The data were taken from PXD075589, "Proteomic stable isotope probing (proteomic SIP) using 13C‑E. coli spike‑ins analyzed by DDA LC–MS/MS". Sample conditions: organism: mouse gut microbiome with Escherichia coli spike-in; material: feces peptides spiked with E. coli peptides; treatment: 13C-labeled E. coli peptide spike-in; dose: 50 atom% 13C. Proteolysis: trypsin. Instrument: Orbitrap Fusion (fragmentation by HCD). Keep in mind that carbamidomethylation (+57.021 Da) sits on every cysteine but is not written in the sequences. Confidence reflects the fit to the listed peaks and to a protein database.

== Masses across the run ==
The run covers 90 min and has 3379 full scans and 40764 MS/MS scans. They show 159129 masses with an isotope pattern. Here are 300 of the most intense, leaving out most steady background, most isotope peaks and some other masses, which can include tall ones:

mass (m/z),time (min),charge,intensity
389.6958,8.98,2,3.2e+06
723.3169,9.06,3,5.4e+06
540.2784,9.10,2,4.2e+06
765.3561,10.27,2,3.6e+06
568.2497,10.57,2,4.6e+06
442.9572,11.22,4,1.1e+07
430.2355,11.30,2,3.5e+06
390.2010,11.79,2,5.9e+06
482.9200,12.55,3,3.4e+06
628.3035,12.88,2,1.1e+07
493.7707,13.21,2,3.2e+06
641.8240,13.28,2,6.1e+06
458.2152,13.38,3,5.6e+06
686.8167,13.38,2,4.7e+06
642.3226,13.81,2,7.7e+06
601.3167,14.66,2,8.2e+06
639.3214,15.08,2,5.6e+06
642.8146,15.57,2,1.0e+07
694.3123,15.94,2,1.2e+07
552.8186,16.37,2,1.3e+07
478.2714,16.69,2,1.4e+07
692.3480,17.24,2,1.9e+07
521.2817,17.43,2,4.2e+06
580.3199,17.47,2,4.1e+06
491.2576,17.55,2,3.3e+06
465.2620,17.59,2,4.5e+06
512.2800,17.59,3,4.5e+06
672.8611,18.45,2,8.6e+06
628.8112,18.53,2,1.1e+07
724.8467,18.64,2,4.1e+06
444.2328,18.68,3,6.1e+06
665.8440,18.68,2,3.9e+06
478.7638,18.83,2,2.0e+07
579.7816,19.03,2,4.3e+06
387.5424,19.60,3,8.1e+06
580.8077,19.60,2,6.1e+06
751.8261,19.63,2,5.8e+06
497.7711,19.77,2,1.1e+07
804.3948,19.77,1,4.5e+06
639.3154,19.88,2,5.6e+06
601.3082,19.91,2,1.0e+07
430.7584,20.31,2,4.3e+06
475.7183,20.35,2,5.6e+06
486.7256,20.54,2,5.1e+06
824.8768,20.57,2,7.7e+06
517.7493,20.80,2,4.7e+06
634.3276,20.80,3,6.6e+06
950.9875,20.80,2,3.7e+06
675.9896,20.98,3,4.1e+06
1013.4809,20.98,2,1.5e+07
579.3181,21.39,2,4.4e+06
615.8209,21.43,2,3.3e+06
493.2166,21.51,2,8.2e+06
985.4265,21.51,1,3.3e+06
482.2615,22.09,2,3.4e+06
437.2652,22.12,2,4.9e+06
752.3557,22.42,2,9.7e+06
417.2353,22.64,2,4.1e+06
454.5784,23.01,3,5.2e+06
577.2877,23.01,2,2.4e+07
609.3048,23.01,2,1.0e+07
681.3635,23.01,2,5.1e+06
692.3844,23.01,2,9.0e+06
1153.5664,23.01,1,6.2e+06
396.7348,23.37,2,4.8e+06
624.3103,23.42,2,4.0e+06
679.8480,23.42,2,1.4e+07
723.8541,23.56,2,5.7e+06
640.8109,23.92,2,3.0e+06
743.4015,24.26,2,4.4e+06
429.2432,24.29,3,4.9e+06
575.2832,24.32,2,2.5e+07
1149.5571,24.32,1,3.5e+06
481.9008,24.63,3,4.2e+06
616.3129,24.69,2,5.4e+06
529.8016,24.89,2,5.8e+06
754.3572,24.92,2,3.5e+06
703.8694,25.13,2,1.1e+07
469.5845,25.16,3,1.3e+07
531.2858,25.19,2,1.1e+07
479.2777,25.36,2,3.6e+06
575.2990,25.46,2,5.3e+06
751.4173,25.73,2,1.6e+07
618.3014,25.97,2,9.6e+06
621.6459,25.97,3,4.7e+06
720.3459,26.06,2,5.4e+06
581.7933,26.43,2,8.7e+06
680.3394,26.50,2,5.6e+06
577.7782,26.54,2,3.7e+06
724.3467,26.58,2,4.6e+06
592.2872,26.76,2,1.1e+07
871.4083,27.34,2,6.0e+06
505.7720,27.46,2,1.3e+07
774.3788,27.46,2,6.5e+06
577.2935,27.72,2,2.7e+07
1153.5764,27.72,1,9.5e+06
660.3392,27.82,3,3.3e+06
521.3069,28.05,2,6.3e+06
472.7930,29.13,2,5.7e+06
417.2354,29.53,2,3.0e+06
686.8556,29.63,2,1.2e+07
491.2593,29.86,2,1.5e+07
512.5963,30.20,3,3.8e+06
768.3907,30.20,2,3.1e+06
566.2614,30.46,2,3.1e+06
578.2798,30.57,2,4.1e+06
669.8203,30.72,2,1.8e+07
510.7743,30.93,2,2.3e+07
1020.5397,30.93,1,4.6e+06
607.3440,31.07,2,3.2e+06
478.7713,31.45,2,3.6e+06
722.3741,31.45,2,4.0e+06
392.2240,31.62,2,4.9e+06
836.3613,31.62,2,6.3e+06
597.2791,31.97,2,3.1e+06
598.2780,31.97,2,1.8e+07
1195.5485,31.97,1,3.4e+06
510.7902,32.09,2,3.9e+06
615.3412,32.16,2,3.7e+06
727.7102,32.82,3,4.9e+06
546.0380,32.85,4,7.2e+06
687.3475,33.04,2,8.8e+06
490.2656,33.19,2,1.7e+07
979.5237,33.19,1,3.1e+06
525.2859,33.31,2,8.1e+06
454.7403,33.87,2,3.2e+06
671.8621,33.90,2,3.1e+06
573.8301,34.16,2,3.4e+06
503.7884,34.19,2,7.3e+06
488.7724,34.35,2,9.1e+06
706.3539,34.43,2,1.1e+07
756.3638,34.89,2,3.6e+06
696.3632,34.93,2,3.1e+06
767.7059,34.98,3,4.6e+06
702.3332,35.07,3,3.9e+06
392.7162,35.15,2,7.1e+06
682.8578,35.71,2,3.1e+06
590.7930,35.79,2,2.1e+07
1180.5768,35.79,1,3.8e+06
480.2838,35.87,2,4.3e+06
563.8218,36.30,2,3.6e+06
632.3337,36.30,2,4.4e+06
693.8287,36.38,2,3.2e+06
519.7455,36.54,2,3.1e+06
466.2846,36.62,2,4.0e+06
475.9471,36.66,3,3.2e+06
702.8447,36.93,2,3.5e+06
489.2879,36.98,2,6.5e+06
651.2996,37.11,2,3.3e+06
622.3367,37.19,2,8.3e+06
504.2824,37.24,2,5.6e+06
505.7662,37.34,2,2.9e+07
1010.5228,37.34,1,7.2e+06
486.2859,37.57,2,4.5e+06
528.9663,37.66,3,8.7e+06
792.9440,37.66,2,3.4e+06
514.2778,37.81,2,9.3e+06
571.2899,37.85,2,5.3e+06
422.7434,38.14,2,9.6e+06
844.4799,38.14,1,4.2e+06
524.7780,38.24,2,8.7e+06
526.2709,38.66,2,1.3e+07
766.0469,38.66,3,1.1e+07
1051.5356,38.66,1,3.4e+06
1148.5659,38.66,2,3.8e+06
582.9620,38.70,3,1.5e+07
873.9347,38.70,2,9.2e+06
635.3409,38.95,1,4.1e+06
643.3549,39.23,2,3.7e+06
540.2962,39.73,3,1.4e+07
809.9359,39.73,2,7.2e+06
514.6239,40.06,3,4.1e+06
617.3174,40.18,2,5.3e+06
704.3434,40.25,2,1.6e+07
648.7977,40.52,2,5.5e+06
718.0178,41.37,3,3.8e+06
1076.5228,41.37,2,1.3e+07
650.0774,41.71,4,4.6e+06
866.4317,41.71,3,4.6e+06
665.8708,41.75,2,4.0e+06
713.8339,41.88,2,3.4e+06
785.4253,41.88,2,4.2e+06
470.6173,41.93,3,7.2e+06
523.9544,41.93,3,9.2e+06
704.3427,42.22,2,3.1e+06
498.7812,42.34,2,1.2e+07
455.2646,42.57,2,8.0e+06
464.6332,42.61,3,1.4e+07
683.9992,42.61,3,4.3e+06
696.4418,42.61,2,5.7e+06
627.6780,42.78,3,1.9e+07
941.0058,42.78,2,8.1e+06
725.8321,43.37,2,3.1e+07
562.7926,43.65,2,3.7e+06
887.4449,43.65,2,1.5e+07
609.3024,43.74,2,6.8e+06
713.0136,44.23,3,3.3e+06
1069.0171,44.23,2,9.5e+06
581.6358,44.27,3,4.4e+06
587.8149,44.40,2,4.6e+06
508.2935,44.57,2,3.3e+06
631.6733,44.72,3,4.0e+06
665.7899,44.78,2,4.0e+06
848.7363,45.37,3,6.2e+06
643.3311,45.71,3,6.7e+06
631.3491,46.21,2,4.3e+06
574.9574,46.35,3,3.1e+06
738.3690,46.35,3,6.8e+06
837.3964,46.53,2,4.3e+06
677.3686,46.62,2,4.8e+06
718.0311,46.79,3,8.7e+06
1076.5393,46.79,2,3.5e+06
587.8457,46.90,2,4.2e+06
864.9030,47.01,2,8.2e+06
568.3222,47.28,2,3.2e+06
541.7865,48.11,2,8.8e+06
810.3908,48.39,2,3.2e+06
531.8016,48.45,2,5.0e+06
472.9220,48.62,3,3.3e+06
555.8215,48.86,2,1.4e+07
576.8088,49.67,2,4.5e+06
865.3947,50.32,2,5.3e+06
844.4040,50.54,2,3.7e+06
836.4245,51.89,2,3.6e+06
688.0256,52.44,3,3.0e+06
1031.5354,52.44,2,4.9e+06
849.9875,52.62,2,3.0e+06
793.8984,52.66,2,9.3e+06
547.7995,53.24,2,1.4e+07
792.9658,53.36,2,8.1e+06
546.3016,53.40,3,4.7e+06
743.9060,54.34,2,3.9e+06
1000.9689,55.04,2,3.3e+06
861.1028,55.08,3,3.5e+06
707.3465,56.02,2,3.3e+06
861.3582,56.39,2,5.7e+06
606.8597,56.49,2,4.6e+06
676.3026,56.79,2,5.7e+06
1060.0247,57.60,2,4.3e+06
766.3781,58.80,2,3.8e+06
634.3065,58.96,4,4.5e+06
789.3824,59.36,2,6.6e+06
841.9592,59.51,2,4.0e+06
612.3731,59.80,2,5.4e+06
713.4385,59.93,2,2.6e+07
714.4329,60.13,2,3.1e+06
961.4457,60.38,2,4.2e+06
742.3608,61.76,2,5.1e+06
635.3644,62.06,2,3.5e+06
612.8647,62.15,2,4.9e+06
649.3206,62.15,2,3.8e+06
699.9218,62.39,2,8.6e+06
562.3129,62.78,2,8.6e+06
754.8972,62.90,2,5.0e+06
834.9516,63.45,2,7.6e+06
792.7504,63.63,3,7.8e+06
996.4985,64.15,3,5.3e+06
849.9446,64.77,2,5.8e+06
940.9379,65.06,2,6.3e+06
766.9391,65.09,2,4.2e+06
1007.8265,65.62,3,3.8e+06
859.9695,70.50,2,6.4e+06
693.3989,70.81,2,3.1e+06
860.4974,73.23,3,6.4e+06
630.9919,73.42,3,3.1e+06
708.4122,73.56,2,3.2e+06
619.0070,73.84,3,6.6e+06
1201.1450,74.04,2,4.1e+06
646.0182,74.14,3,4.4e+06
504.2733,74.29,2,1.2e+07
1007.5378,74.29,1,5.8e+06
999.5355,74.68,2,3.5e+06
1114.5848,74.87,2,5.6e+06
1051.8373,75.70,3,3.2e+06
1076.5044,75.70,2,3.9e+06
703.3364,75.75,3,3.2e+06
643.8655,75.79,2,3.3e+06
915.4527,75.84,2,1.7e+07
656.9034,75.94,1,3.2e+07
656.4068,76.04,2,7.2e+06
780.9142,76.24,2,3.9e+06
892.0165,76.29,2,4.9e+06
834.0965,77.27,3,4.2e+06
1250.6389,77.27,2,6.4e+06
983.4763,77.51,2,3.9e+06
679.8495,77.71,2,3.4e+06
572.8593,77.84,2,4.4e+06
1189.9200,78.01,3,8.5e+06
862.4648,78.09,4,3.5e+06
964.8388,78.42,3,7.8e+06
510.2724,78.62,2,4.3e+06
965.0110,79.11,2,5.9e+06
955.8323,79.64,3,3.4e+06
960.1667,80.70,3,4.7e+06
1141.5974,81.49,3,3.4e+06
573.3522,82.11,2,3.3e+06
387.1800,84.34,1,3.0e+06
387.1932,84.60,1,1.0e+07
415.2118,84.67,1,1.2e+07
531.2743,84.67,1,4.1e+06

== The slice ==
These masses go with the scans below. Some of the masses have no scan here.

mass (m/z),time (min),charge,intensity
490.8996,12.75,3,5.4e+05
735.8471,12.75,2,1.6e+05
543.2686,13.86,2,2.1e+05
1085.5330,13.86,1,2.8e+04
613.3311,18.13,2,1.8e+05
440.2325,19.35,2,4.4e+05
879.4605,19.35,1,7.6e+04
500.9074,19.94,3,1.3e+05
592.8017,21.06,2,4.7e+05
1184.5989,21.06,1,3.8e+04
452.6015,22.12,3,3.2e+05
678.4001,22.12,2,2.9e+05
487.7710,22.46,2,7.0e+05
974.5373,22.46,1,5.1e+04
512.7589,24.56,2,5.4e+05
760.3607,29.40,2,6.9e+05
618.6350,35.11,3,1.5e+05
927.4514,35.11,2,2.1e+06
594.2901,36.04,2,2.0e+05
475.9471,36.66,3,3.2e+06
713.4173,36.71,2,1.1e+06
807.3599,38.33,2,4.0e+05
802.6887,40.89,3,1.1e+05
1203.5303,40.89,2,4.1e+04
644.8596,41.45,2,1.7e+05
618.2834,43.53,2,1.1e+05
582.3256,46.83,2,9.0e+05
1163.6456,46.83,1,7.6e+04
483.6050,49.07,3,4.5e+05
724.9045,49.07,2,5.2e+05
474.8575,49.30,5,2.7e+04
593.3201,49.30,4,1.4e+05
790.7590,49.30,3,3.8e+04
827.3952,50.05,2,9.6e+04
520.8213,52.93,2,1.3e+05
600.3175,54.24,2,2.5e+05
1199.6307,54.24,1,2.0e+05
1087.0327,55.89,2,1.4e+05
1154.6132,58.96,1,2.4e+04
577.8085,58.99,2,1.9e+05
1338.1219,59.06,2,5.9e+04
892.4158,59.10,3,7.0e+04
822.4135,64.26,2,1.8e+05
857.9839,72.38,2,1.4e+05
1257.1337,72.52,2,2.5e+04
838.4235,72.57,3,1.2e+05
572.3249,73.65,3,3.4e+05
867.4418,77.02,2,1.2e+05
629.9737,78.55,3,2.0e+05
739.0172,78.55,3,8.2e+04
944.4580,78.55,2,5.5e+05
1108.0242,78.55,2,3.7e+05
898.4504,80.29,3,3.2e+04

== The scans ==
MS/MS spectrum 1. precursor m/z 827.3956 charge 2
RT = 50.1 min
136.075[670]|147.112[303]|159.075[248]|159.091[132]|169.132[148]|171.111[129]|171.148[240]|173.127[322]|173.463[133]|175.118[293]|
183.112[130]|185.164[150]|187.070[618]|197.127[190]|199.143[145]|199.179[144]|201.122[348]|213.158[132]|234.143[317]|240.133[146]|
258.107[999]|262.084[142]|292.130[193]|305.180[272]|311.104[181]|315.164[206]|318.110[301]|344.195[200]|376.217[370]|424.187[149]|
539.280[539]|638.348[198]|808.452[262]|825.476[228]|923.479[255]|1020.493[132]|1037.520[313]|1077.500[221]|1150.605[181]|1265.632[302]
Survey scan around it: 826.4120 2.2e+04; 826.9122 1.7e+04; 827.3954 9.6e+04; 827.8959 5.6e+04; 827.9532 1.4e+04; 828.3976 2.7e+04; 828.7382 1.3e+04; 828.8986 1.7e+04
Identified fragments: {"y1 +K": 147.112, "y2 +S": 234.143, "y3 +A": 305.180, "y4 +A": 376.217, "y5 +Y": 539.280, "y6 +V": 638.348, "y8 +GL": 808.452, "y9 +D": 923.479, "y10 +N": 1037.520, "y11 +L": 1150.605, "y12 +D": 1265.632, "b2 +GE": 187.070, "b3 +A": 258.107, "y10-NH3": 1020.493, "a2": 159.075, "int. GL": 171.111, "int. LV-CO": 185.164, "int. LV": 213.158, "int. AMD": 318.110, "immonium Y": 136.075}
Top candidate: GEAMDLNDGLVYAASK (confidence 99%)

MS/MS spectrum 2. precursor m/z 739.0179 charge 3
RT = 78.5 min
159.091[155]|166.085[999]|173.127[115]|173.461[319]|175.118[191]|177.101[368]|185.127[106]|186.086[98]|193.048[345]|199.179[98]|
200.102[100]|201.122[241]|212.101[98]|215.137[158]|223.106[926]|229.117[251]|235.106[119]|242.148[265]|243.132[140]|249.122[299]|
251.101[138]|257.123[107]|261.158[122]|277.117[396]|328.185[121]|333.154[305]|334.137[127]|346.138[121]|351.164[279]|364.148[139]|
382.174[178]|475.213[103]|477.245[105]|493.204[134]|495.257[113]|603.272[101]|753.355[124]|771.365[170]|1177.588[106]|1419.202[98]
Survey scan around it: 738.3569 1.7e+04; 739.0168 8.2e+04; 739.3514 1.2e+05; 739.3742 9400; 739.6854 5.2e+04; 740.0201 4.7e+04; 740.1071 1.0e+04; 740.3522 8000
Identified fragments: {"y1 +F": 166.085, "y2 +G": 223.106, "y3 +Q": 351.164, "b2 +FE": 277.117, "b3 +S": 364.148, "b6 +FFL": 771.365, "y3-H2O": 333.154, "y3-NH3": 334.137, "b3-H2O": 346.138, "b4-H2O": 493.204, "b6-H2O": 753.355, "a2": 249.122, "int. LS-CO": 173.127, "int. QG": 186.086, "int. QA": 200.102, "int. LS": 201.122, "int. SF": 235.106, "int. LQ": 242.148, "int. SY": 251.101, "int. QQ": 257.123, "int. FL": 261.158, "int. SFF": 382.174, "int. SFFL": 495.257}
Top candidate: FESFFLSSTQAQQSYLQGF (confidence 90%)

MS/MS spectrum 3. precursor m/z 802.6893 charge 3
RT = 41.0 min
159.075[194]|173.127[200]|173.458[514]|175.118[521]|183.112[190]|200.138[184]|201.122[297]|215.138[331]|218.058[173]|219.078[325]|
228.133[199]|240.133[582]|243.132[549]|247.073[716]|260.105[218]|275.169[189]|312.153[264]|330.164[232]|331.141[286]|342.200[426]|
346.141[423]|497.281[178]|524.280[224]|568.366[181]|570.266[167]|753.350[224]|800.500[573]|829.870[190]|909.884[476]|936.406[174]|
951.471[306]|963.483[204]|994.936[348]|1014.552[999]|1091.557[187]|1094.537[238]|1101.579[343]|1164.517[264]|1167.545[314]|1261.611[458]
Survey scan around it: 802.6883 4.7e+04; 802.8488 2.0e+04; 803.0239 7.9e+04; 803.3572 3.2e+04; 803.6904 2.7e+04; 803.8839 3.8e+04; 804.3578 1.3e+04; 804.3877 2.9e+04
Identified fragments: {"y1 +R": 175.118, "y4 +FTT": 524.280, "y6 +ND": 753.350, "y14^2": 829.870, "y15^2 +C": 909.884, "y17^2 +GL": 994.936, "b2 +GT": 159.075, "b3-H2O": 240.133, "b6-H2O": 570.266, "int. CGL": 331.141}
Top candidate: GTVCGLCGNFDDQTKNDFTTR (confidence 90%)

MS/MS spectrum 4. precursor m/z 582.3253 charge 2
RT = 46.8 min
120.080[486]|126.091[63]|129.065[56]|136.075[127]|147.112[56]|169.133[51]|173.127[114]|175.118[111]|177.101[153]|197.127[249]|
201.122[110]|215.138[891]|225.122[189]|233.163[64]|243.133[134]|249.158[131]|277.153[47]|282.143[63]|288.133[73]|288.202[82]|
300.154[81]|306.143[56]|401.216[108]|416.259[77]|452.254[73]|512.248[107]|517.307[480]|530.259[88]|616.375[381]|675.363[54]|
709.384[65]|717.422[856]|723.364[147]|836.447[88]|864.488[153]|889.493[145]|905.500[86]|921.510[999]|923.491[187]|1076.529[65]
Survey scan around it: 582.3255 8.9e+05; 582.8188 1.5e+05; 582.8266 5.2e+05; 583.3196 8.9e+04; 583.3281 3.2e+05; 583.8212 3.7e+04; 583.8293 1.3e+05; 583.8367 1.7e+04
Identified fragments: {"y1 +R": 175.118, "y2 +L": 288.202, "y3 +Q": 416.259, "y4 +T": 517.307, "y5 +V": 616.375, "y6 +T": 717.422, "y7 +F": 864.488, "y8 +G": 921.510, "b2 +EI": 243.133, "b3 +G": 300.154, "y8-H2O^2": 452.254, "b2-H2O": 225.122, "b3-H2O": 282.143, "b5-H2O": 530.259, "a2": 215.138, "int. TV-CO": 173.127, "int. TV": 201.122, "int. GFT-H2O": 288.133, "int. GFT": 306.143, "immonium F": 120.080}
Top candidate: EIGFTVTQLR (confidence 99%)

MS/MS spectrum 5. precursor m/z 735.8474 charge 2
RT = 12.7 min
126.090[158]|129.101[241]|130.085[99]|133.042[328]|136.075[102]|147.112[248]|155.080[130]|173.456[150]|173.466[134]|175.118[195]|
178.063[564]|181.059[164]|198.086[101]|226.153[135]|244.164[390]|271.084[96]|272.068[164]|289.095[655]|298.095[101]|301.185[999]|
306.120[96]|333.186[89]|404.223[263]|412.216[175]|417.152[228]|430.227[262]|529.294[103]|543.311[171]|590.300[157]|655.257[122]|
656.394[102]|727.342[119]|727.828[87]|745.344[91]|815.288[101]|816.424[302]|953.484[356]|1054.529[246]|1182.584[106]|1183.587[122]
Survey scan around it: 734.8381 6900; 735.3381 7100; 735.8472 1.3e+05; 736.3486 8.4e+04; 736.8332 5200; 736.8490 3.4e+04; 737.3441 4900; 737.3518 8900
Identified fragments: {"y1 +K": 147.112, "y2 +P": 244.164, "y3 +G": 301.185, "y4 +E": 430.227, "y5 +I": 543.311, "y6 +I": 656.394, "y7 +C": 816.424, "y8 +H": 953.484, "y9 +T": 1054.529, "y10 +Q": 1182.584, "b2 +CQ": 289.095, "b3 +Q": 417.152, "b5 +TH": 655.257, "b6 +C": 815.288, "y1-H2O": 129.101, "y1-NH3": 130.085, "y2-H2O": 226.153, "y4-H2O": 412.216, "b2-H2O": 271.084, "b2-NH3": 272.068, "a1": 133.042, "int. GP": 155.080, "int. HC": 298.095, "y10 iso1": 1183.587}
Top candidate: CQQTHCIIEGPK (confidence 99%)

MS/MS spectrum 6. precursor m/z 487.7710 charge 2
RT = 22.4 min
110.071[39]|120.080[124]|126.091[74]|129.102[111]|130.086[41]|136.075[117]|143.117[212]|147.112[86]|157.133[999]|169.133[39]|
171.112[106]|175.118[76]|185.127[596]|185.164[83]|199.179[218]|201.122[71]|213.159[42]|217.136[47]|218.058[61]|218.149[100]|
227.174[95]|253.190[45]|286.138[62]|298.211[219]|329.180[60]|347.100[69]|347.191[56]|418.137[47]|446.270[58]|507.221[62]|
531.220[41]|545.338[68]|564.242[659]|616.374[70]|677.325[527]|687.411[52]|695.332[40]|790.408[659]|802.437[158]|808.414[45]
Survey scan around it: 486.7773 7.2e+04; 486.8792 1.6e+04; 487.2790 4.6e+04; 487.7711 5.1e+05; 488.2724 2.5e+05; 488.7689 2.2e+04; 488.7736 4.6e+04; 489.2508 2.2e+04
Identified fragments: {"y1 +K": 147.112, "y2 +A": 218.149, "y3 +E": 347.191, "y4 +C": 507.221, "y5 +G": 564.242, "y6 +L": 677.325, "y7 +L": 790.408, "b2 +AI": 185.127, "b3 +L": 298.211, "y1-H2O": 129.102, "y1-NH3": 130.086, "y2-NH3": 201.122, "y3-H2O": 329.180, "a2": 157.133, "int. LG-CO": 143.117, "int. LG": 171.112, "int. IL-CO": 199.179, "int. GC": 218.058, "int. IL": 227.174, "int. GCE": 347.100, "int. GCEA": 418.137}
Top candidate: AILLGCEAK (confidence 99%)

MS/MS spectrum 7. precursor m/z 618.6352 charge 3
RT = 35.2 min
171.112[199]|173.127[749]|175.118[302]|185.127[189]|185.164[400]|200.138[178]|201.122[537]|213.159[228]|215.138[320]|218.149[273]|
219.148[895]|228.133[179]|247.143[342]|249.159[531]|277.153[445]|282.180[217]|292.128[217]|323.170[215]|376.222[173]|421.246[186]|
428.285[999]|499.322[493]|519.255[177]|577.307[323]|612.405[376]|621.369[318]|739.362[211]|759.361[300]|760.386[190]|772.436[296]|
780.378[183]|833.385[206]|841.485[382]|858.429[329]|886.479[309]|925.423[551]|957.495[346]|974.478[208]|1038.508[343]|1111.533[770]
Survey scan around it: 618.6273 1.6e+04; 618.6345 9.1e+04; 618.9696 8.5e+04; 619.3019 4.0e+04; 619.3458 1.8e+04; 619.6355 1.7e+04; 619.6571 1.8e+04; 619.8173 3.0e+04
Identified fragments: {"y2 +AK": 218.149, "y4 +PI": 428.285, "y5 +A": 499.322, "y6 +L": 612.405, "y7 +C": 772.436, "y8 +N": 886.479, "b2 +FV": 247.143, "b5 +SNA": 519.255, "y2-H2O": 200.138, "y2-NH3": 201.122, "a2": 219.148, "int. LAP": 282.180}
Top candidate: FVSNASCTTNCLAPIAK (confidence 99%)

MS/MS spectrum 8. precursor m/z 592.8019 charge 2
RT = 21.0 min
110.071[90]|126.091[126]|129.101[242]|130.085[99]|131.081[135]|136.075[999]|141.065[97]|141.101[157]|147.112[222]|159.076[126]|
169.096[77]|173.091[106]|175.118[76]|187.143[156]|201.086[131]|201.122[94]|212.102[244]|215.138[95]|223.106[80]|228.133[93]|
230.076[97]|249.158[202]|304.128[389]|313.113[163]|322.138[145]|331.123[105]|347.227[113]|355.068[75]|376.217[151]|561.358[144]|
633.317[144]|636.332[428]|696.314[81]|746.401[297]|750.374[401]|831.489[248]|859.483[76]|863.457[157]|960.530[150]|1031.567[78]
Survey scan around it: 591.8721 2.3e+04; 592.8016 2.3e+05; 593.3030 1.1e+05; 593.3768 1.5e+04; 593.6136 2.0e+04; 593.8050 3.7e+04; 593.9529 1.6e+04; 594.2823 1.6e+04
Identified fragments: {"y1 +K": 147.112, "y3 +TQ": 376.217, "y5 +PY": 636.332, "y6 +N": 750.374, "y7 +I": 863.457, "b2 +AS": 159.076, "b3 +Y": 322.138, "y1-H2O": 129.101, "y1-NH3": 130.085, "b2-H2O": 141.065, "b3-H2O": 304.128, "a2": 131.081, "int. NP": 212.102, "int. IN": 228.133, "immonium Y": 136.075}
Top candidate: ASYINPYTQK (confidence 99%)

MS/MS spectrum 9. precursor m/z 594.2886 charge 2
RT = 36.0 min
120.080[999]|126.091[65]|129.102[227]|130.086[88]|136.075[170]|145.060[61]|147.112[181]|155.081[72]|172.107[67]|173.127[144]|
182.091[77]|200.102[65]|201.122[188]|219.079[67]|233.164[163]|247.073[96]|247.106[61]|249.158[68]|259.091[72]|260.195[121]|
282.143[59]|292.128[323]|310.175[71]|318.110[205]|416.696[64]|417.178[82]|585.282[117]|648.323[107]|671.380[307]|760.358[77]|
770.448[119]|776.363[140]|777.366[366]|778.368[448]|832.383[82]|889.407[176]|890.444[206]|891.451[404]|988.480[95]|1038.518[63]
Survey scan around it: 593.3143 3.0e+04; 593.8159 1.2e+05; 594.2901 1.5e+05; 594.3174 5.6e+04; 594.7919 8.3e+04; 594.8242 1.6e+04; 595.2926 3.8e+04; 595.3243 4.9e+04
Identified fragments: {"y1 +K": 147.112, "y2 +Y": 310.175, "y6": 832.383, "y6^2": 416.696, "y7 +G": 889.407, "y8 +V": 988.480, "b2 +QA": 200.102, "y1-H2O": 129.102, "y1-NH3": 130.086, "b2-H2O": 182.091, "b3-NH3": 282.143, "a2": 172.107, "precursor-H2O^2": 585.282, "immonium F": 120.080, "immonium Y": 136.075}
Top candidate: QAVGPDYFYK (confidence 99%)

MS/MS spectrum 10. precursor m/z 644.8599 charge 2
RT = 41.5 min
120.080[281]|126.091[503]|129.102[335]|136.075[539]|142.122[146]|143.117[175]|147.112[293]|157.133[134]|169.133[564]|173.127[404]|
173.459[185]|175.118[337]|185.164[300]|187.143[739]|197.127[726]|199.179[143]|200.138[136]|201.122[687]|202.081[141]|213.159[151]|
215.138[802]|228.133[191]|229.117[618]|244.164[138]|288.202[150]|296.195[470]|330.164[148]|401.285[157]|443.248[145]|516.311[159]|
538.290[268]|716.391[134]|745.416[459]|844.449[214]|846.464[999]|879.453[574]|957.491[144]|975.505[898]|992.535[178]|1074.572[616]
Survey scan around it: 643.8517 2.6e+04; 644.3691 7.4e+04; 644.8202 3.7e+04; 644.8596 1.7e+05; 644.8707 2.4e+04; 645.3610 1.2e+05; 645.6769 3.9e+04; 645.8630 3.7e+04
Identified fragments: {"y1 +R": 175.118, "y2 +L": 288.202, "y3 +I": 401.285, "y4 +D": 516.311, "y6 +TQ": 745.416, "y7 +T": 846.464, "y8 +E": 975.505, "y9 +V": 1074.572, "b2 +LT": 215.138, "b4 +VE": 443.248, "y8-H2O": 957.491, "b2-H2O": 197.127, "b3-H2O": 296.195, "a2": 187.143, "int. TV-CO": 173.127, "int. TV": 201.122, "int. VE": 229.117, "int. TVE": 330.164}
Top candidate: LTVETTQDILR (confidence 99%)

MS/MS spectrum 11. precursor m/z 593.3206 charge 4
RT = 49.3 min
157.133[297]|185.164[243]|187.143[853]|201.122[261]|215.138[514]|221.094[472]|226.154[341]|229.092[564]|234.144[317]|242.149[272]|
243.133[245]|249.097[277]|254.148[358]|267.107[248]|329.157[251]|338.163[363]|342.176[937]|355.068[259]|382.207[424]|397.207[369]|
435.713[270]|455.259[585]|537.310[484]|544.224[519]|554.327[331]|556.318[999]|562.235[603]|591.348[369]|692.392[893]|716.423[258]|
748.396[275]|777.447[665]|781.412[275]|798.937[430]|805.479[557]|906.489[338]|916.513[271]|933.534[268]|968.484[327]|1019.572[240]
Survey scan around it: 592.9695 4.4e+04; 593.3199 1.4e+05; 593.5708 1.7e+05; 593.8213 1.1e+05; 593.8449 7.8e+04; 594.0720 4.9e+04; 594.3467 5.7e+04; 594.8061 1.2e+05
Identified fragments: {"y2 +SK": 234.144, "y3 +Y": 397.207, "y7": 777.447, "y8 +E": 906.489, "y9 +I": 1019.572, "y15^2": 798.937, "b2 +EH": 267.107, "b5 +GTH": 562.235, "b6^2 +L": 338.163, "b2-H2O": 249.097, "b5-H2O": 544.224, "b6-H2O^2": 329.157, "b8-H2O^2": 435.713}
Top candidate: EHGTHLVNVGGIHIEPIGIYSK (confidence 90%)

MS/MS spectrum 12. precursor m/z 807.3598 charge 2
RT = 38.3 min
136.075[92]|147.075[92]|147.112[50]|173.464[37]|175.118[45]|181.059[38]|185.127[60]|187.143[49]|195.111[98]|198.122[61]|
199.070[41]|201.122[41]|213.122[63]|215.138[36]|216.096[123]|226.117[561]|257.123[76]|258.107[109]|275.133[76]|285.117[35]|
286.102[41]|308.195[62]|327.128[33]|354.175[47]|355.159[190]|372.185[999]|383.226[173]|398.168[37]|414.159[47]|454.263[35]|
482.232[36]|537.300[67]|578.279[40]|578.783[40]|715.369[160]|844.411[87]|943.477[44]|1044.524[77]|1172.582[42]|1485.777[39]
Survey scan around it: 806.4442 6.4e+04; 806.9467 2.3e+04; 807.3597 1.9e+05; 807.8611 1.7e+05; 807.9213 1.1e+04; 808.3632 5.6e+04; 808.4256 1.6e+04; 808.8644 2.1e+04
Identified fragments: {"y1 +Q": 147.075, "y2 +Q": 275.133, "y3 +P": 372.185, "b2 +SQ": 216.096, "y2-H2O": 257.123, "y2-NH3": 258.107, "y3-H2O": 354.175, "y3-NH3": 355.159, "y4-H2O": 482.232, "b2-NH3": 199.070, "b3-H2O": 285.117, "b3-NH3": 286.102, "b4-H2O": 414.159, "int. QP-CO": 198.122, "int. QP": 226.117, "int. SYF": 398.168, "immonium Y": 136.075}
Top candidate: SQSESYFVDAQPQQ (confidence 90%)

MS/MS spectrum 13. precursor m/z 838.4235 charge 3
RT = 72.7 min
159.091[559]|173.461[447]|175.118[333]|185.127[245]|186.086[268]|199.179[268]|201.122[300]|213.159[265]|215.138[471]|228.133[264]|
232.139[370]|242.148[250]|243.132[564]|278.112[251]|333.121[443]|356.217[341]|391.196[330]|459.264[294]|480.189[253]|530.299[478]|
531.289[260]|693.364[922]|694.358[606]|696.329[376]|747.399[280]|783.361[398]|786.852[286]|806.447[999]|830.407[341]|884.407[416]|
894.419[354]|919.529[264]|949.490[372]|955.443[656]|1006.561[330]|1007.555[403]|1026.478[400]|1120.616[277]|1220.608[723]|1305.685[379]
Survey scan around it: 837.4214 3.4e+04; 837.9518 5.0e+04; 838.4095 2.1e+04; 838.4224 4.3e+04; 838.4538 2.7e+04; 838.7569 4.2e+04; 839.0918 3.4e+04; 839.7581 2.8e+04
Identified fragments: {"y1 +R": 175.118, "y6": 696.329, "y7 +S": 783.361, "y8 +T": 884.407, "y9 +A": 955.443, "y10 +A": 1026.478, "b6": 747.399, "b9^2 +IQA": 530.299}
Top candidate: KQEYVVIQAAEDLAATSGDSVYR (confidence 90%)

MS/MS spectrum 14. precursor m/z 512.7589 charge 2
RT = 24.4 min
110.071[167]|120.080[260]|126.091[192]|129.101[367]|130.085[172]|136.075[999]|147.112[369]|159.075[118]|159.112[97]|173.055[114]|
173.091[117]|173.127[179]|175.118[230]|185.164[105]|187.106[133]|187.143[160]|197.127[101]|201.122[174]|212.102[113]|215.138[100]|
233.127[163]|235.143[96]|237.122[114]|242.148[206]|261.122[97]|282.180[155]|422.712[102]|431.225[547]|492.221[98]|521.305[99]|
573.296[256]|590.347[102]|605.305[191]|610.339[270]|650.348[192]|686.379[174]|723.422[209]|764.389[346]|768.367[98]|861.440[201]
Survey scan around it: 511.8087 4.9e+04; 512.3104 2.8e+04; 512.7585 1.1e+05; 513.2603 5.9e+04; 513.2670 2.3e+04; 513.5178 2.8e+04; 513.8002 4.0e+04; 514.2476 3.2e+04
Identified fragments: {"y1 +K": 147.112, "y6": 650.348, "y7 +N": 764.389, "y8 +P": 861.440, "y8^2": 431.225, "b2 +YP": 261.122, "y1-H2O": 129.101, "y1-NH3": 130.085, "y8-NH3^2": 422.712, "a2": 233.127, "int. PN": 212.102, "immonium F": 120.080, "immonium Y": 136.075}
Top candidate: YPNGFEAVK (confidence 99%)

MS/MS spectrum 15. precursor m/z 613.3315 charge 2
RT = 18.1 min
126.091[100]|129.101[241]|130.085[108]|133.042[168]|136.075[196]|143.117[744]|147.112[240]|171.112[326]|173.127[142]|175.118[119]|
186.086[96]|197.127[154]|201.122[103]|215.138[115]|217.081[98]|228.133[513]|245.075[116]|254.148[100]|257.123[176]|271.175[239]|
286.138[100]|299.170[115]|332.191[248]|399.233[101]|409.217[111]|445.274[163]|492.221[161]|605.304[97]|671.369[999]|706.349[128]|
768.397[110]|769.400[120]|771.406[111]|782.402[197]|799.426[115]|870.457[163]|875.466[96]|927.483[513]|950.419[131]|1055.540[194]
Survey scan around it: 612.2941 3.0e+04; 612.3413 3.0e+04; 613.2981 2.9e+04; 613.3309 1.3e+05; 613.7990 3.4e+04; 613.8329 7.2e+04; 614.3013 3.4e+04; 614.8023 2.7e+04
Identified fragments: {"y1 +K": 147.112, "y3 +GQ": 332.191, "y4 +I": 445.274, "y6 +PE": 671.369, "y7 +Q": 799.426, "y8 +A": 870.457, "y9 +G": 927.483, "y11 +GA": 1055.540, "b2 +GL": 171.112, "b3 +G": 228.133, "b4 +A": 299.170, "y1-H2O": 129.101, "y1-NH3": 130.085, "y7-NH3": 782.402, "b6-H2O": 409.217, "a2": 143.117, "a4": 271.175, "int. GQ": 186.086, "int. GAQ": 257.123}
Top candidate: GLGAGAQPEIGQK (confidence 99%)

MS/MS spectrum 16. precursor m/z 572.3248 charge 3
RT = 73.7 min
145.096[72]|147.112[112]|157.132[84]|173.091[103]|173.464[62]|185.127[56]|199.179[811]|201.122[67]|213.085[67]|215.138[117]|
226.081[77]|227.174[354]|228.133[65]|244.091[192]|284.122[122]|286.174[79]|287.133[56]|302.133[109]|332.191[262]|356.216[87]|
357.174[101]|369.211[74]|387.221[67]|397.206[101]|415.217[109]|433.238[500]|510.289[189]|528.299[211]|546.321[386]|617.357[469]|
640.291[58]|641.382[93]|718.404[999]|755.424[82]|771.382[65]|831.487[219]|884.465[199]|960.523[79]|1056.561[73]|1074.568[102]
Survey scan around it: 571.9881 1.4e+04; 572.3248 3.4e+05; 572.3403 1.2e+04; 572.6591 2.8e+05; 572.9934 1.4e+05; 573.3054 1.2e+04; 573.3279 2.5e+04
Identified fragments: -
Top candidate: unidentified

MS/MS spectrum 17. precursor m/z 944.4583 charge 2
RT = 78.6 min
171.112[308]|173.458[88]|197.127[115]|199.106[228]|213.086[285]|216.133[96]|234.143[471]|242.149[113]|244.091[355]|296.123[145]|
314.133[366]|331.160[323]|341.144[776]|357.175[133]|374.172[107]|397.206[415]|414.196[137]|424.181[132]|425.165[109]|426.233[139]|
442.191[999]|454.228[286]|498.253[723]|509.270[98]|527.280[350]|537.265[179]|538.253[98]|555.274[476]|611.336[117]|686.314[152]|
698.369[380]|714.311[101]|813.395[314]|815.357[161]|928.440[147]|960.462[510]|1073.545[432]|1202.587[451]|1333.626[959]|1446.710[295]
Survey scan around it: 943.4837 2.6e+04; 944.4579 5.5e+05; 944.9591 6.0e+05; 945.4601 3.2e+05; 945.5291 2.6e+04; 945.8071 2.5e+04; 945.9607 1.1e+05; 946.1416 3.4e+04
Identified fragments: {"y2 +SK": 234.143, "y3 +Y": 397.206, "y4 +T": 498.253, "y5 +I": 611.336, "y6 +S": 698.369, "y7 +D": 813.395, "y8 +F": 960.462, "y9 +L": 1073.545, "y10 +E": 1202.587, "y11 +M": 1333.626, "y12 +I": 1446.710, "b2 +TP": 199.106, "b3 +D": 314.133, "b4 +Q": 442.191, "b5 +I": 555.274, "b6 +M": 686.314, "b7 +E": 815.357, "b8 +L": 928.440, "y2-H2O": 216.133, "b3-H2O": 296.123, "b4-H2O": 424.181, "b4-NH3": 425.165, "b5-H2O": 537.265, "b5-NH3": 538.253, "a2": 171.112, "a4": 414.196, "a5": 527.280, "int. PD": 213.086, "int. QI": 242.149, "int. DQ": 244.091, "int. PDQ": 341.144, "int. DQI": 357.175, "int. IME": 374.172, "int. PDQI": 454.228, "int. PDQIME": 714.311}
Top candidate: TPDQIMELFDSITYSK (confidence 99%)

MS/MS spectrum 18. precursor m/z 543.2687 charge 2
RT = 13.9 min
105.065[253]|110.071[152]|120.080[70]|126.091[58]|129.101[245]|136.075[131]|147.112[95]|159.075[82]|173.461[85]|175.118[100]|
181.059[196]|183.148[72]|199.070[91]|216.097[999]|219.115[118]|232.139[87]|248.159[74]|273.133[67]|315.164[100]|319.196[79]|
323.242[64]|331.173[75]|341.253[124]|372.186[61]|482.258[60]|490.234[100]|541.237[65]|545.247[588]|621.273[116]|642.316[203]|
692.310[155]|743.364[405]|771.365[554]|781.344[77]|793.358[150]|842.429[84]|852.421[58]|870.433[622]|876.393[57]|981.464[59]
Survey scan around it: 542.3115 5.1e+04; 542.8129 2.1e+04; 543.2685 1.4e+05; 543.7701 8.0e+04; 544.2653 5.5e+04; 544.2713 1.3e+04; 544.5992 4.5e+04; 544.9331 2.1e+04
Identified fragments: {"y1 +K": 147.112, "y2 +T": 248.159, "y3 +A": 319.196, "y4 +Y": 482.258, "y7 +GTM": 771.365, "y8 +V": 870.433, "b2 +SQ": 216.097, "b3 +V": 315.164, "b4 +G": 372.186, "y1-H2O": 129.101, "y8-H2O": 852.421, "y9-NH3": 981.464, "b2-NH3": 199.070, "int. GT": 159.075, "immonium Y": 136.075}
Top candidate: SQVGTMYATK (confidence 99%)

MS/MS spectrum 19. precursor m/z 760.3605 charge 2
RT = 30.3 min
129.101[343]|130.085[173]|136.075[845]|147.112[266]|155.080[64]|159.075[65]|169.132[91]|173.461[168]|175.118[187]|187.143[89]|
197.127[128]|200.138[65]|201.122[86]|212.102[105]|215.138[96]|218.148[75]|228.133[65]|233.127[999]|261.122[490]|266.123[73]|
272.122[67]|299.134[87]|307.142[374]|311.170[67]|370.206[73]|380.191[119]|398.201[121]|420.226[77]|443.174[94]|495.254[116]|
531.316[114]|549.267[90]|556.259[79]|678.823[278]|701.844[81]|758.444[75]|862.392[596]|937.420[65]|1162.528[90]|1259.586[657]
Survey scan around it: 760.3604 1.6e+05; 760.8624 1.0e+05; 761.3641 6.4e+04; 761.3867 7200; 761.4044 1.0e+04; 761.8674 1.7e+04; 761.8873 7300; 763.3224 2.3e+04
Identified fragments: {"y1 +K": 147.112, "y2 +C": 307.142, "y3 +I": 420.226, "y4 +E": 549.267, "y7 +PTD": 862.392, "y11": 1162.528, "y12 +P": 1259.586, "y13^2 +P": 678.823, "b2 +YP": 261.122, "y1-H2O": 129.101, "y1-NH3": 130.085, "a2": 233.127, "int. PG": 155.080, "int. VP-CO": 169.132, "int. VP": 197.127, "int. PGG": 212.102, "int. PGGS": 299.134, "int. PGGSV": 398.201, "int. PTDE": 443.174, "int. PPGGSV": 495.254, "int. PTDEI": 556.259, "immonium Y": 136.075}
Top candidate: YPPGGSVPTDEICK (confidence 99%)

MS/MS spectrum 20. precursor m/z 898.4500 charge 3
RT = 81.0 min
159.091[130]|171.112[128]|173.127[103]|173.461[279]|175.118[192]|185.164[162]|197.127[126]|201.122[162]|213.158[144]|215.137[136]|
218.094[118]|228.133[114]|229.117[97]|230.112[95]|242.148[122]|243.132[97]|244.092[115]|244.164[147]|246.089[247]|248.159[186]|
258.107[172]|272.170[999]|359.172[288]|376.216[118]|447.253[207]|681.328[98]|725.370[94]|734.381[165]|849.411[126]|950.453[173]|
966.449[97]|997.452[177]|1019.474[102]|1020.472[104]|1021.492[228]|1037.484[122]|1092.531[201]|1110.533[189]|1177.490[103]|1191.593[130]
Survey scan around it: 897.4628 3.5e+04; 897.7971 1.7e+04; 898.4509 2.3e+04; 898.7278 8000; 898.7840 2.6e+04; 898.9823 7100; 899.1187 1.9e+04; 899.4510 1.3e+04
Identified fragments: {"y2 +TK": 248.159, "y3 +Q": 376.216, "y4 +A": 447.253, "y7 +GVM": 734.381, "y8 +D": 849.411, "y9 +T": 950.453, "y10 +A": 1021.492, "y11 +A": 1092.531, "y12 +V": 1191.593, "b2 +NM": 246.089, "b3 +I": 359.172, "b12": 1177.490, "a2": 218.094, "int. TGA": 230.112, "int. GAI": 242.148, "int. DGA": 244.092}
Top candidate: NMITGAAQM[Oxidation]DGAILVVAATDGVMAQTK (confidence 90%)

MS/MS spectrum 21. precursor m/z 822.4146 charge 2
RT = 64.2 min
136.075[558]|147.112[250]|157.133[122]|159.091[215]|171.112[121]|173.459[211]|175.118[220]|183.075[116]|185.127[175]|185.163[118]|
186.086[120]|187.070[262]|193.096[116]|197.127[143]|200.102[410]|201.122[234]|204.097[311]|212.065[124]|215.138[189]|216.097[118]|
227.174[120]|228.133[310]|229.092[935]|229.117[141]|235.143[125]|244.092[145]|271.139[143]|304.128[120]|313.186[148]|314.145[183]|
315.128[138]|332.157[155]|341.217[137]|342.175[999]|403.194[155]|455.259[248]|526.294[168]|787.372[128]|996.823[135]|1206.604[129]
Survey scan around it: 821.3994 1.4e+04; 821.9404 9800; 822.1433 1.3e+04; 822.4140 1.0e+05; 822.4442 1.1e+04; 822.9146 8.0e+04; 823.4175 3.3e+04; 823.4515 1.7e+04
Identified fragments: {"y2 +AN": 204.097, "y3 +Q": 332.157, "y4 +A": 403.194, "b2 +NN": 229.092, "b3 +I": 342.175, "b4 +L": 455.259, "b5 +A": 526.294, "y2-H2O": 186.086, "y2-NH3": 187.070, "y3-H2O": 314.145, "y3-NH3": 315.128, "b2-NH3": 212.065, "int. AQA": 271.139, "int. LAQ": 313.186, "int. NIL": 341.217}
Top candidate: NNILAQAGQSMLAQAN (confidence 90%)

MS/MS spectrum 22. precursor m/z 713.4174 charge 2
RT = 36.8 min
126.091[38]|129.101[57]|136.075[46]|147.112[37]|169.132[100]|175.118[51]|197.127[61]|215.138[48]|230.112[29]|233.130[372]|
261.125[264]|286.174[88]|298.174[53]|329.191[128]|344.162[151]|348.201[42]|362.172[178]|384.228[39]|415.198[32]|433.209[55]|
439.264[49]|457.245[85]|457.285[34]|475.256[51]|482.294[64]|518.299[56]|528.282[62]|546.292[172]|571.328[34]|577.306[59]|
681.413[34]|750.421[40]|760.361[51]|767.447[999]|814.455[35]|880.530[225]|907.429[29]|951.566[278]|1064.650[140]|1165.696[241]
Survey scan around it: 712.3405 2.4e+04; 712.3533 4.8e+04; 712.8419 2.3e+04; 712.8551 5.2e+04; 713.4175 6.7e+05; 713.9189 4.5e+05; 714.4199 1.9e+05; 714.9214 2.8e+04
Identified fragments: {"y1 +R": 175.118, "y3 +PG": 329.191, "y4 +K": 457.285, "y5 +N": 571.328, "y7 +PV": 767.447, "y7^2": 384.228, "y8 +I": 880.530, "y9 +A": 951.566, "y10 +L": 1064.650, "y11 +T": 1165.696, "b2 +M[Oxidation]I": 261.125, "b3 +T": 362.172, "b4 +L": 475.256, "b5 +A": 546.292, "y7-NH3": 750.421, "b2-CH4SO": 197.127, "b3-CH4SO": 298.174, "b3-H2O": 344.162, "b4-H2O": 457.245, "b5-CH4SO": 482.294, "b5-H2O": 528.282, "a2": 233.130, "a5": 518.299, "precursor-CH4SO^2": 681.413, "int. IT": 215.138, "int. TLA": 286.174, "int. PVNK": 439.264}
Top candidate: M[Oxidation]ITLAIPVNKPGR (confidence 99%)

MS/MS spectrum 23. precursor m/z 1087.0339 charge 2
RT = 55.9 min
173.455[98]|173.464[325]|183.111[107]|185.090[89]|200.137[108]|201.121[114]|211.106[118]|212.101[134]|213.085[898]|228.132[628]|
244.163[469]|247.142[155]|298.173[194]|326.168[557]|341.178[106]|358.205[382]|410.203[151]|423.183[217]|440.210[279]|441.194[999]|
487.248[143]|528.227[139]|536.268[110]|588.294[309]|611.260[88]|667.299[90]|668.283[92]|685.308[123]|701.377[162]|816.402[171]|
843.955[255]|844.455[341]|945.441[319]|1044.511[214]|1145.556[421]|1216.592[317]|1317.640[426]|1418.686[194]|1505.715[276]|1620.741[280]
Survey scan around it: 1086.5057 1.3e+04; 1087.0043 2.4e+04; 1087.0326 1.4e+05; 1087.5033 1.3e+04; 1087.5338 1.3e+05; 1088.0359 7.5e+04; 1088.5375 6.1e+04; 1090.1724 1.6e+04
Identified fragments: {"y2 +PK": 244.163, "y3 +N": 358.205, "y4 +E": 487.248, "y5 +T": 588.294, "y6 +I": 701.377, "y7 +D": 816.402, "y8 +E": 945.441, "y9 +V": 1044.511, "y10 +T": 1145.556, "y11 +A": 1216.592, "y12 +T": 1317.640, "y13 +T": 1418.686, "y14 +S": 1505.715, "y15 +D": 1620.741, "b2 +LN": 228.132, "b4 +PD": 440.210, "y3-NH3": 341.178, "b2-NH3": 211.106, "b4-NH3": 423.183, "b5-NH3": 536.268, "a2": 200.137, "int. TV-H2O": 183.111, "int. PD-CO": 185.090, "int. TV": 201.121, "int. NP": 212.101, "int. PD": 213.085, "int. PDI": 326.168, "int. PDID": 441.194, "int. PDIDS": 528.227}
Top candidate: LNPDIDSTTATVEDITENPK (confidence 99%)

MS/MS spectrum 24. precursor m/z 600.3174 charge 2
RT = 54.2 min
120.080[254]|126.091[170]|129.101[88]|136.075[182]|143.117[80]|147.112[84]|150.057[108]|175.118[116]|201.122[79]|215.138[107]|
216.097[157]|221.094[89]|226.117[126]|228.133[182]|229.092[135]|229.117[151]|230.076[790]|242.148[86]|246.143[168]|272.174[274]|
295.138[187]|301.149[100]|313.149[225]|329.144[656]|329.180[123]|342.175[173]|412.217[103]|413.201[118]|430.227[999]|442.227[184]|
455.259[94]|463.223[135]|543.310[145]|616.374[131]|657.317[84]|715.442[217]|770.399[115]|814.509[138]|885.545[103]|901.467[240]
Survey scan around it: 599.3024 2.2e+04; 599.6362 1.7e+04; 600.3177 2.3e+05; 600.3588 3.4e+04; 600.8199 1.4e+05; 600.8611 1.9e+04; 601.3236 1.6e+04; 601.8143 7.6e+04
Identified fragments: {"y2 +QV": 246.143, "y4 +PS": 430.227, "y5 +I": 543.310, "b2 +DN": 230.076, "b3 +V": 329.144, "b4 +I": 442.227, "b6 +SQ": 657.317, "b7 +I": 770.399, "y2-H2O": 228.133, "y2-NH3": 229.117, "y4-H2O": 412.217, "y4-NH3": 413.201, "a3": 301.149, "int. IS": 201.122, "int. SQ": 216.097, "int. QI": 242.148, "int. PSQ-H2O": 295.138, "int. PSQ": 313.149, "int. ISQ": 329.180}
Top candidate: DNVISQIPSQV (confidence 99%)

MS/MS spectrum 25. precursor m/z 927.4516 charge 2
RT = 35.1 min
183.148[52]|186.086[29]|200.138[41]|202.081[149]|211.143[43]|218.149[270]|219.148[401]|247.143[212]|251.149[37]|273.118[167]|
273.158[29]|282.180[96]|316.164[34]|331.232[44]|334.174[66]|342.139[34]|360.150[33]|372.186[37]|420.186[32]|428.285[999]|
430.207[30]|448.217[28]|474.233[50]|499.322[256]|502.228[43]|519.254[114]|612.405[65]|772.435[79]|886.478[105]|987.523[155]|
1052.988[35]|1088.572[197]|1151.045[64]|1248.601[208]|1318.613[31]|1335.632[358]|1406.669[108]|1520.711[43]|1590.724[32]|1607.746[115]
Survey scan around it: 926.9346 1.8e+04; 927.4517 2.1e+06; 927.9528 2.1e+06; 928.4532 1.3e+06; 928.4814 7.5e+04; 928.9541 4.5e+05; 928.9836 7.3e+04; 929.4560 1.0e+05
Same neutral mass as scan 7, in a different charge state and at about the same time. The peaks in common include that scan's b2, b5, y2, y4, y5, y6, y7 and y8.
Identified fragments: {"y2 +AK": 218.149, "y3 +I": 331.232, "y4 +P": 428.285, "y5 +A": 499.322, "y6 +L": 612.405, "y7 +C": 772.435, "y8 +N": 886.478, "y9 +T": 987.523, "y10 +T": 1088.572, "y11 +C": 1248.601, "y12 +S": 1335.632, "y13 +A": 1406.669, "y14 +N": 1520.711, "y15 +S": 1607.746, "b2 +FV": 247.143, "b3 +S": 334.174, "b4 +N": 448.217, "b5 +A": 519.254, "y2-H2O": 200.138, "y12-NH3": 1318.613, "y15-NH3": 1590.724, "b3-H2O": 316.164, "b4-H2O": 430.207, "b5-NH3": 502.228, "a2": 219.148, "int. PI-CO": 183.148, "int. NA": 186.086, "int. SN": 202.081, "int. PI": 211.143, "int. SNA": 273.118, "int. LAP": 282.180, "int. SNAS": 360.150, "int. VSNA": 372.186}
Top candidate: FVSNASCTTNCLAPIAK (confidence 99%)

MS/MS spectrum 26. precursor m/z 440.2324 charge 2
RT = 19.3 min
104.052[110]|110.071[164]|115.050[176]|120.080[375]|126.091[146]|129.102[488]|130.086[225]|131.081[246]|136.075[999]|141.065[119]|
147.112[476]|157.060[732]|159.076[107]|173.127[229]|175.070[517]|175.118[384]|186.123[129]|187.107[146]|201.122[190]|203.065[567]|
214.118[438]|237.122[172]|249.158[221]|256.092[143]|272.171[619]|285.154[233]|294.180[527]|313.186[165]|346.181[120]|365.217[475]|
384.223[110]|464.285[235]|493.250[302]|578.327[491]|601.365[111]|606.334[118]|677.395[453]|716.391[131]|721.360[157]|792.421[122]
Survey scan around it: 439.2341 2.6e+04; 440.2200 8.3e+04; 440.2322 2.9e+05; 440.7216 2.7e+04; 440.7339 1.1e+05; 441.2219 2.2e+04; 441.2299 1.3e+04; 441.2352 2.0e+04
Identified fragments: {"y1 +K": 147.112, "y2 +F": 294.180, "y3 +A": 365.217, "y4 +V": 464.285, "y5 +N": 578.327, "y6 +V": 677.395, "y7 +D": 792.421, "b2 +SD": 203.065, "y1-H2O": 129.102, "y1-NH3": 130.086, "a2": 175.070, "int. NVA": 285.154, "int. VNV": 313.186, "int. VNVA": 384.223, "immonium F": 120.080}
Top candidate: SDVNVAFK (confidence 99%)

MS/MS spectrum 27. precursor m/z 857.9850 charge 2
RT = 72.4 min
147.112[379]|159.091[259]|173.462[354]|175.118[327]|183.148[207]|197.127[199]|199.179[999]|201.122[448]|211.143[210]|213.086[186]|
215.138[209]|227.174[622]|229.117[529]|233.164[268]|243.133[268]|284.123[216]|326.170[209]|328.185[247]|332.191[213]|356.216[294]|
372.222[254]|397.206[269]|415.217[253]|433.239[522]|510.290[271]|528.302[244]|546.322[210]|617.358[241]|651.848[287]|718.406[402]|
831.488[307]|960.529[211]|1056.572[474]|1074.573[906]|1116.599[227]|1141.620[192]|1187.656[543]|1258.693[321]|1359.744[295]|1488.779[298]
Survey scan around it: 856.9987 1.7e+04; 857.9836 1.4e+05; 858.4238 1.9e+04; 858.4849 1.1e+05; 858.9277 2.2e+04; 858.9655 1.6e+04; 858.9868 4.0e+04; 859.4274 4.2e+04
Identified fragments: -
Top candidate: unidentified

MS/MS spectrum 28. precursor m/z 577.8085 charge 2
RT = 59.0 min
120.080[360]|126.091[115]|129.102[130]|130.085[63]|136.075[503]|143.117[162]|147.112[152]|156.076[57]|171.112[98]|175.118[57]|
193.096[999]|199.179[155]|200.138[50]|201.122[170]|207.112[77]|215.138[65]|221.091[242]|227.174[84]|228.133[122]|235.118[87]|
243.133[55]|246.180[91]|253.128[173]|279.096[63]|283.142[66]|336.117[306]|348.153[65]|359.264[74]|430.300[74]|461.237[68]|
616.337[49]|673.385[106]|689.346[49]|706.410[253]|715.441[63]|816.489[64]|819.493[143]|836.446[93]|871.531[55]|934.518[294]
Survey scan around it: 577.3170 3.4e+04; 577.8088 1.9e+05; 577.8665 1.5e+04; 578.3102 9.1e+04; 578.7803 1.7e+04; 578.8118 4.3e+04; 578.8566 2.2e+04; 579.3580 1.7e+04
Identified fragments: {"y1 +K": 147.112, "y2 +V": 246.180, "y3 +L": 359.264, "y4 +A": 430.300, "y6 +EF": 706.410, "y7 +I": 819.493, "y8 +D": 934.518, "b2 +GY": 221.091, "b3 +D": 336.117, "y1-H2O": 129.102, "y1-NH3": 130.085, "a2": 193.096, "int. IE-CO": 215.138, "int. IE": 243.133, "int. YD": 279.096, "int. EFA": 348.153, "int. IEFA": 461.237, "immonium F": 120.080, "immonium Y": 136.075}
Top candidate: GYDIEFALVK (confidence 99%)

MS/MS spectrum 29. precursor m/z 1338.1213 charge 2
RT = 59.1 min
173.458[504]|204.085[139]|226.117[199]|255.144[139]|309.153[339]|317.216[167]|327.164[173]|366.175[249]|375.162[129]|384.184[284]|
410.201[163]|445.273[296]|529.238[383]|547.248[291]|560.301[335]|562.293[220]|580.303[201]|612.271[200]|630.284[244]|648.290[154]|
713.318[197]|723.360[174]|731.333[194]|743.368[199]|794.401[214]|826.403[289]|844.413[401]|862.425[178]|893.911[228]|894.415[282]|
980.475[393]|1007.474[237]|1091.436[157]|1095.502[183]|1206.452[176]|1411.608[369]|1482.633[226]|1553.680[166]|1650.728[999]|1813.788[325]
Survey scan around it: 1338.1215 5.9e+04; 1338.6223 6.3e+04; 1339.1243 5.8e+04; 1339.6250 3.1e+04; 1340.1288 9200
Identified fragments: {"y3 +GIK": 317.216, "y4 +Q": 445.273, "y5 +D": 560.301, "y6 +Y": 723.360, "y7 +A": 794.401, "y8 +W": 980.475, "y9 +D": 1095.502, "y13": 1411.608, "y14 +A": 1482.633, "y15 +A": 1553.680, "y16 +P": 1650.728, "y17 +Y": 1813.788, "b6": 547.248, "b7 +T": 648.290, "b9 +TI": 862.425, "b6-H2O": 529.238, "b7-H2O": 630.284, "b8-H2O": 731.333, "b9-H2O": 844.413, "b10-H2O": 1007.474, "int. PGA": 226.117, "int. PGAT": 327.164, "int. YGPG": 375.162}
Top candidate: TYGPGATTIYPAAGGSDDWAYDQGIK (confidence 99%)

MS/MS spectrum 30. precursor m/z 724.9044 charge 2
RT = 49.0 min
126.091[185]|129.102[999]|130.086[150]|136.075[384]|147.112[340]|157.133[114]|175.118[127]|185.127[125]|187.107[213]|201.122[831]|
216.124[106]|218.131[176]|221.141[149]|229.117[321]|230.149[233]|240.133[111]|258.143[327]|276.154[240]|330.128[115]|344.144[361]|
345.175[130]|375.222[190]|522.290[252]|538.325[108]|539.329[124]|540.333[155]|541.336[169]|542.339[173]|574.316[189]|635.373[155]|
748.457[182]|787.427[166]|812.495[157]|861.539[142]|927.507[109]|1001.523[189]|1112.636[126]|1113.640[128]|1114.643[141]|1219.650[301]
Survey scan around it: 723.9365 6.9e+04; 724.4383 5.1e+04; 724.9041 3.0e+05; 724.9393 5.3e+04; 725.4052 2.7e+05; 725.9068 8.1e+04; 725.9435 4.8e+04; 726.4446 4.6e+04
Identified fragments: {"y1 +K": 147.112, "y2 +E": 276.154, "y3 +V": 375.222, "y4 +F": 522.290, "y5 +L": 635.373, "y6 +L": 748.457, "y7 +I": 861.539, "y10 +DNE": 1219.650, "b2 +TK": 230.149, "b3 +D": 345.175, "b8": 927.507, "y1-H2O": 129.102, "y1-NH3": 130.086, "y2-H2O": 258.143}
Top candidate: TKDNEILLFVEK (confidence 99%)

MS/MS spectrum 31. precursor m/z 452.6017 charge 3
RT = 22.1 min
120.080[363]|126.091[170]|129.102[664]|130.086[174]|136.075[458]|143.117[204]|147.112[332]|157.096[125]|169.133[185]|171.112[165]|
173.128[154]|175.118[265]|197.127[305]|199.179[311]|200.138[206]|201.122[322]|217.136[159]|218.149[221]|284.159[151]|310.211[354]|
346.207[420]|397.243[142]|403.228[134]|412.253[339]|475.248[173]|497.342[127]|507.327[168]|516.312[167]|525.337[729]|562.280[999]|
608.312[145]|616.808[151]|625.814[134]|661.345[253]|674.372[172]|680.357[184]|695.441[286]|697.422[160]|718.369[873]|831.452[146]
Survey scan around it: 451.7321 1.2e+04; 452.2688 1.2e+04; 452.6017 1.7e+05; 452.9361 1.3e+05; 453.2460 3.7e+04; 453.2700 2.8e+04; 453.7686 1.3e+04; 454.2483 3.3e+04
Identified fragments: {"y1 +K": 147.112, "y2 +A": 218.149, "y4 +GA": 346.207, "y5 +E": 475.248, "y6 +S": 562.280, "y7 +V": 661.345, "y8 +G": 718.369, "y9 +L": 831.452, "b3^2 +KSP": 157.096, "b4 +V": 412.253, "b5 +I": 525.337, "b7 +LG": 695.441, "y1-H2O": 129.102, "y1-NH3": 130.086, "y2-H2O": 200.138, "y2-NH3": 201.122, "b5-H2O": 507.327, "a5": 497.342, "int. LG-CO": 143.117, "int. PV-CO": 169.133, "int. LG": 171.112, "int. PV": 197.127, "int. SPV": 284.159, "int. PVI": 310.211, "int. SPVI": 397.243}
Top candidate: KSPVILGVSEGAAK (confidence 99%)

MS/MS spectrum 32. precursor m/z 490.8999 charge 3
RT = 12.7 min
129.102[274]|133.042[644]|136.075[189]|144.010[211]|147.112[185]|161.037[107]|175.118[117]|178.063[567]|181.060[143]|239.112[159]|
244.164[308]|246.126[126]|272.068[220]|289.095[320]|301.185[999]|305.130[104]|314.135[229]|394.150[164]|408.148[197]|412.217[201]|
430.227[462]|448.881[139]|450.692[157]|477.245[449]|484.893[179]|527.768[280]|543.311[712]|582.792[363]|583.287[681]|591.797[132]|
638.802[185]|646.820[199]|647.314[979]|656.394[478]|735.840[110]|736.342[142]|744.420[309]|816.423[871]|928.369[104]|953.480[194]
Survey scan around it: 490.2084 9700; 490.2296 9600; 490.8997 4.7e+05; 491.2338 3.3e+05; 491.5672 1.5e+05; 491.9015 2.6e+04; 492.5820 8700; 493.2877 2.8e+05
The same neutral mass as scan 5, in a different charge state and at about the same time. Recurring here: that scan's y1, y2, y3, y4, y5, y6, y7 and y8.
Identified fragments: {"y1 +K": 147.112, "y2 +P": 244.164, "y3 +G": 301.185, "y4 +E": 430.227, "y5 +I": 543.311, "y6 +I": 656.394, "y7 +C": 816.423, "y8 +H": 953.480, "y8^2": 477.245, "y9^2 +T": 527.768, "y10^2 +Q": 591.797, "b2 +CQ": 289.095, "b6^2": 408.148, "b7 +I": 928.369, "y1-H2O": 129.102, "y4-H2O": 412.217, "y10-H2O^2": 582.792, "y10-NH3^2": 583.287, "y11-H2O^2": 646.820, "y11-NH3^2": 647.314, "b2-NH3": 272.068, "a1": 133.042, "precursor-H2O^3": 484.893, "precursor^2": 735.840, "int. TH": 239.112, "precursor^2 iso1": 736.342}
Top candidate: CQQTHCIIEGPK (confidence 99%)

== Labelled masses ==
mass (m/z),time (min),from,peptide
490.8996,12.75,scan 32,CQQTHCIIEGPK
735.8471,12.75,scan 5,CQQTHCIIEGPK
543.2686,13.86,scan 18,SQVGTMYATK
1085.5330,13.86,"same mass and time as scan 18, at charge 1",SQVGTMYATK
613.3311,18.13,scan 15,GLGAGAQPEIGQK
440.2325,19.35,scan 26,SDVNVAFK
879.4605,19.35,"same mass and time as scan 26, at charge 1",SDVNVAFK
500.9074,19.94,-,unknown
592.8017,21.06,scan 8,ASYINPYTQK
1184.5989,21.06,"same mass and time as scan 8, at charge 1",ASYINPYTQK
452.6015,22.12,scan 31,KSPVILGVSEGAAK
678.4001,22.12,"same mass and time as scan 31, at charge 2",KSPVILGVSEGAAK
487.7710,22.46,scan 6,AILLGCEAK
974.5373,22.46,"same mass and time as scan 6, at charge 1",AILLGCEAK
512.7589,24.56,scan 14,YPNGFEAVK
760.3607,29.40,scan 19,YPPGGSVPTDEICK
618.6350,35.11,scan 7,FVSNASCTTNCLAPIAK
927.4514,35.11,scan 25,FVSNASCTTNCLAPIAK
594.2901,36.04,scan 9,QAVGPDYFYK
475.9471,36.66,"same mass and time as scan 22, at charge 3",M[Oxidation]ITLAIPVNKPGR
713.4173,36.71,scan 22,M[Oxidation]ITLAIPVNKPGR
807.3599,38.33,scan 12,SQSESYFVDAQPQQ
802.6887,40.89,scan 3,GTVCGLCGNFDDQTKNDFTTR
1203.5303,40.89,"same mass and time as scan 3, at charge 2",GTVCGLCGNFDDQTKNDFTTR
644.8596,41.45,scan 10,LTVETTQDILR
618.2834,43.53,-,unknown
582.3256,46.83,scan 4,EIGFTVTQLR
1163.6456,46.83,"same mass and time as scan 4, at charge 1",EIGFTVTQLR
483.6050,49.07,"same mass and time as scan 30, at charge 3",TKDNEILLFVEK
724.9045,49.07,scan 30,TKDNEILLFVEK
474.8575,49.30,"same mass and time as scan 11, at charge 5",EHGTHLVNVGGIHIEPIGIYSK
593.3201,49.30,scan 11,EHGTHLVNVGGIHIEPIGIYSK
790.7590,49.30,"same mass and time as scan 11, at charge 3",EHGTHLVNVGGIHIEPIGIYSK
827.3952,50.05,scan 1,GEAMDLNDGLVYAASK
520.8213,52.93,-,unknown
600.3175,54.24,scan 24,DNVISQIPSQV
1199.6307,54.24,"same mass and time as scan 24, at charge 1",DNVISQIPSQV
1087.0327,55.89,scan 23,LNPDIDSTTATVEDITENPK
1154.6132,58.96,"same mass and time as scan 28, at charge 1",GYDIEFALVK
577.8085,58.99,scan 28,GYDIEFALVK
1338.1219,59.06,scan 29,TYGPGATTIYPAAGGSDDWAYDQGIK
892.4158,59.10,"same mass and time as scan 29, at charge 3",TYGPGATTIYPAAGGSDDWAYDQGIK
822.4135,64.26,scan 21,NNILAQAGQSMLAQAN
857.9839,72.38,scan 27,unknown
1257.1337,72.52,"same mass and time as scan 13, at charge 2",KQEYVVIQAAEDLAATSGDSVYR
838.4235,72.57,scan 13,KQEYVVIQAAEDLAATSGDSVYR
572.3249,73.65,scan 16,unknown
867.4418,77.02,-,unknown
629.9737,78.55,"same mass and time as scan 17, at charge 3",TPDQIMELFDSITYSK
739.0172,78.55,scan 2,FESFFLSSTQAQQSYLQGF
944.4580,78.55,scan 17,TPDQIMELFDSITYSK
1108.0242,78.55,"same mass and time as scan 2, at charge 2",FESFFLSSTQAQQSYLQGF
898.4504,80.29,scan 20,NMITGAAQM[Oxidation]DGAILVVAATDGVMAQTK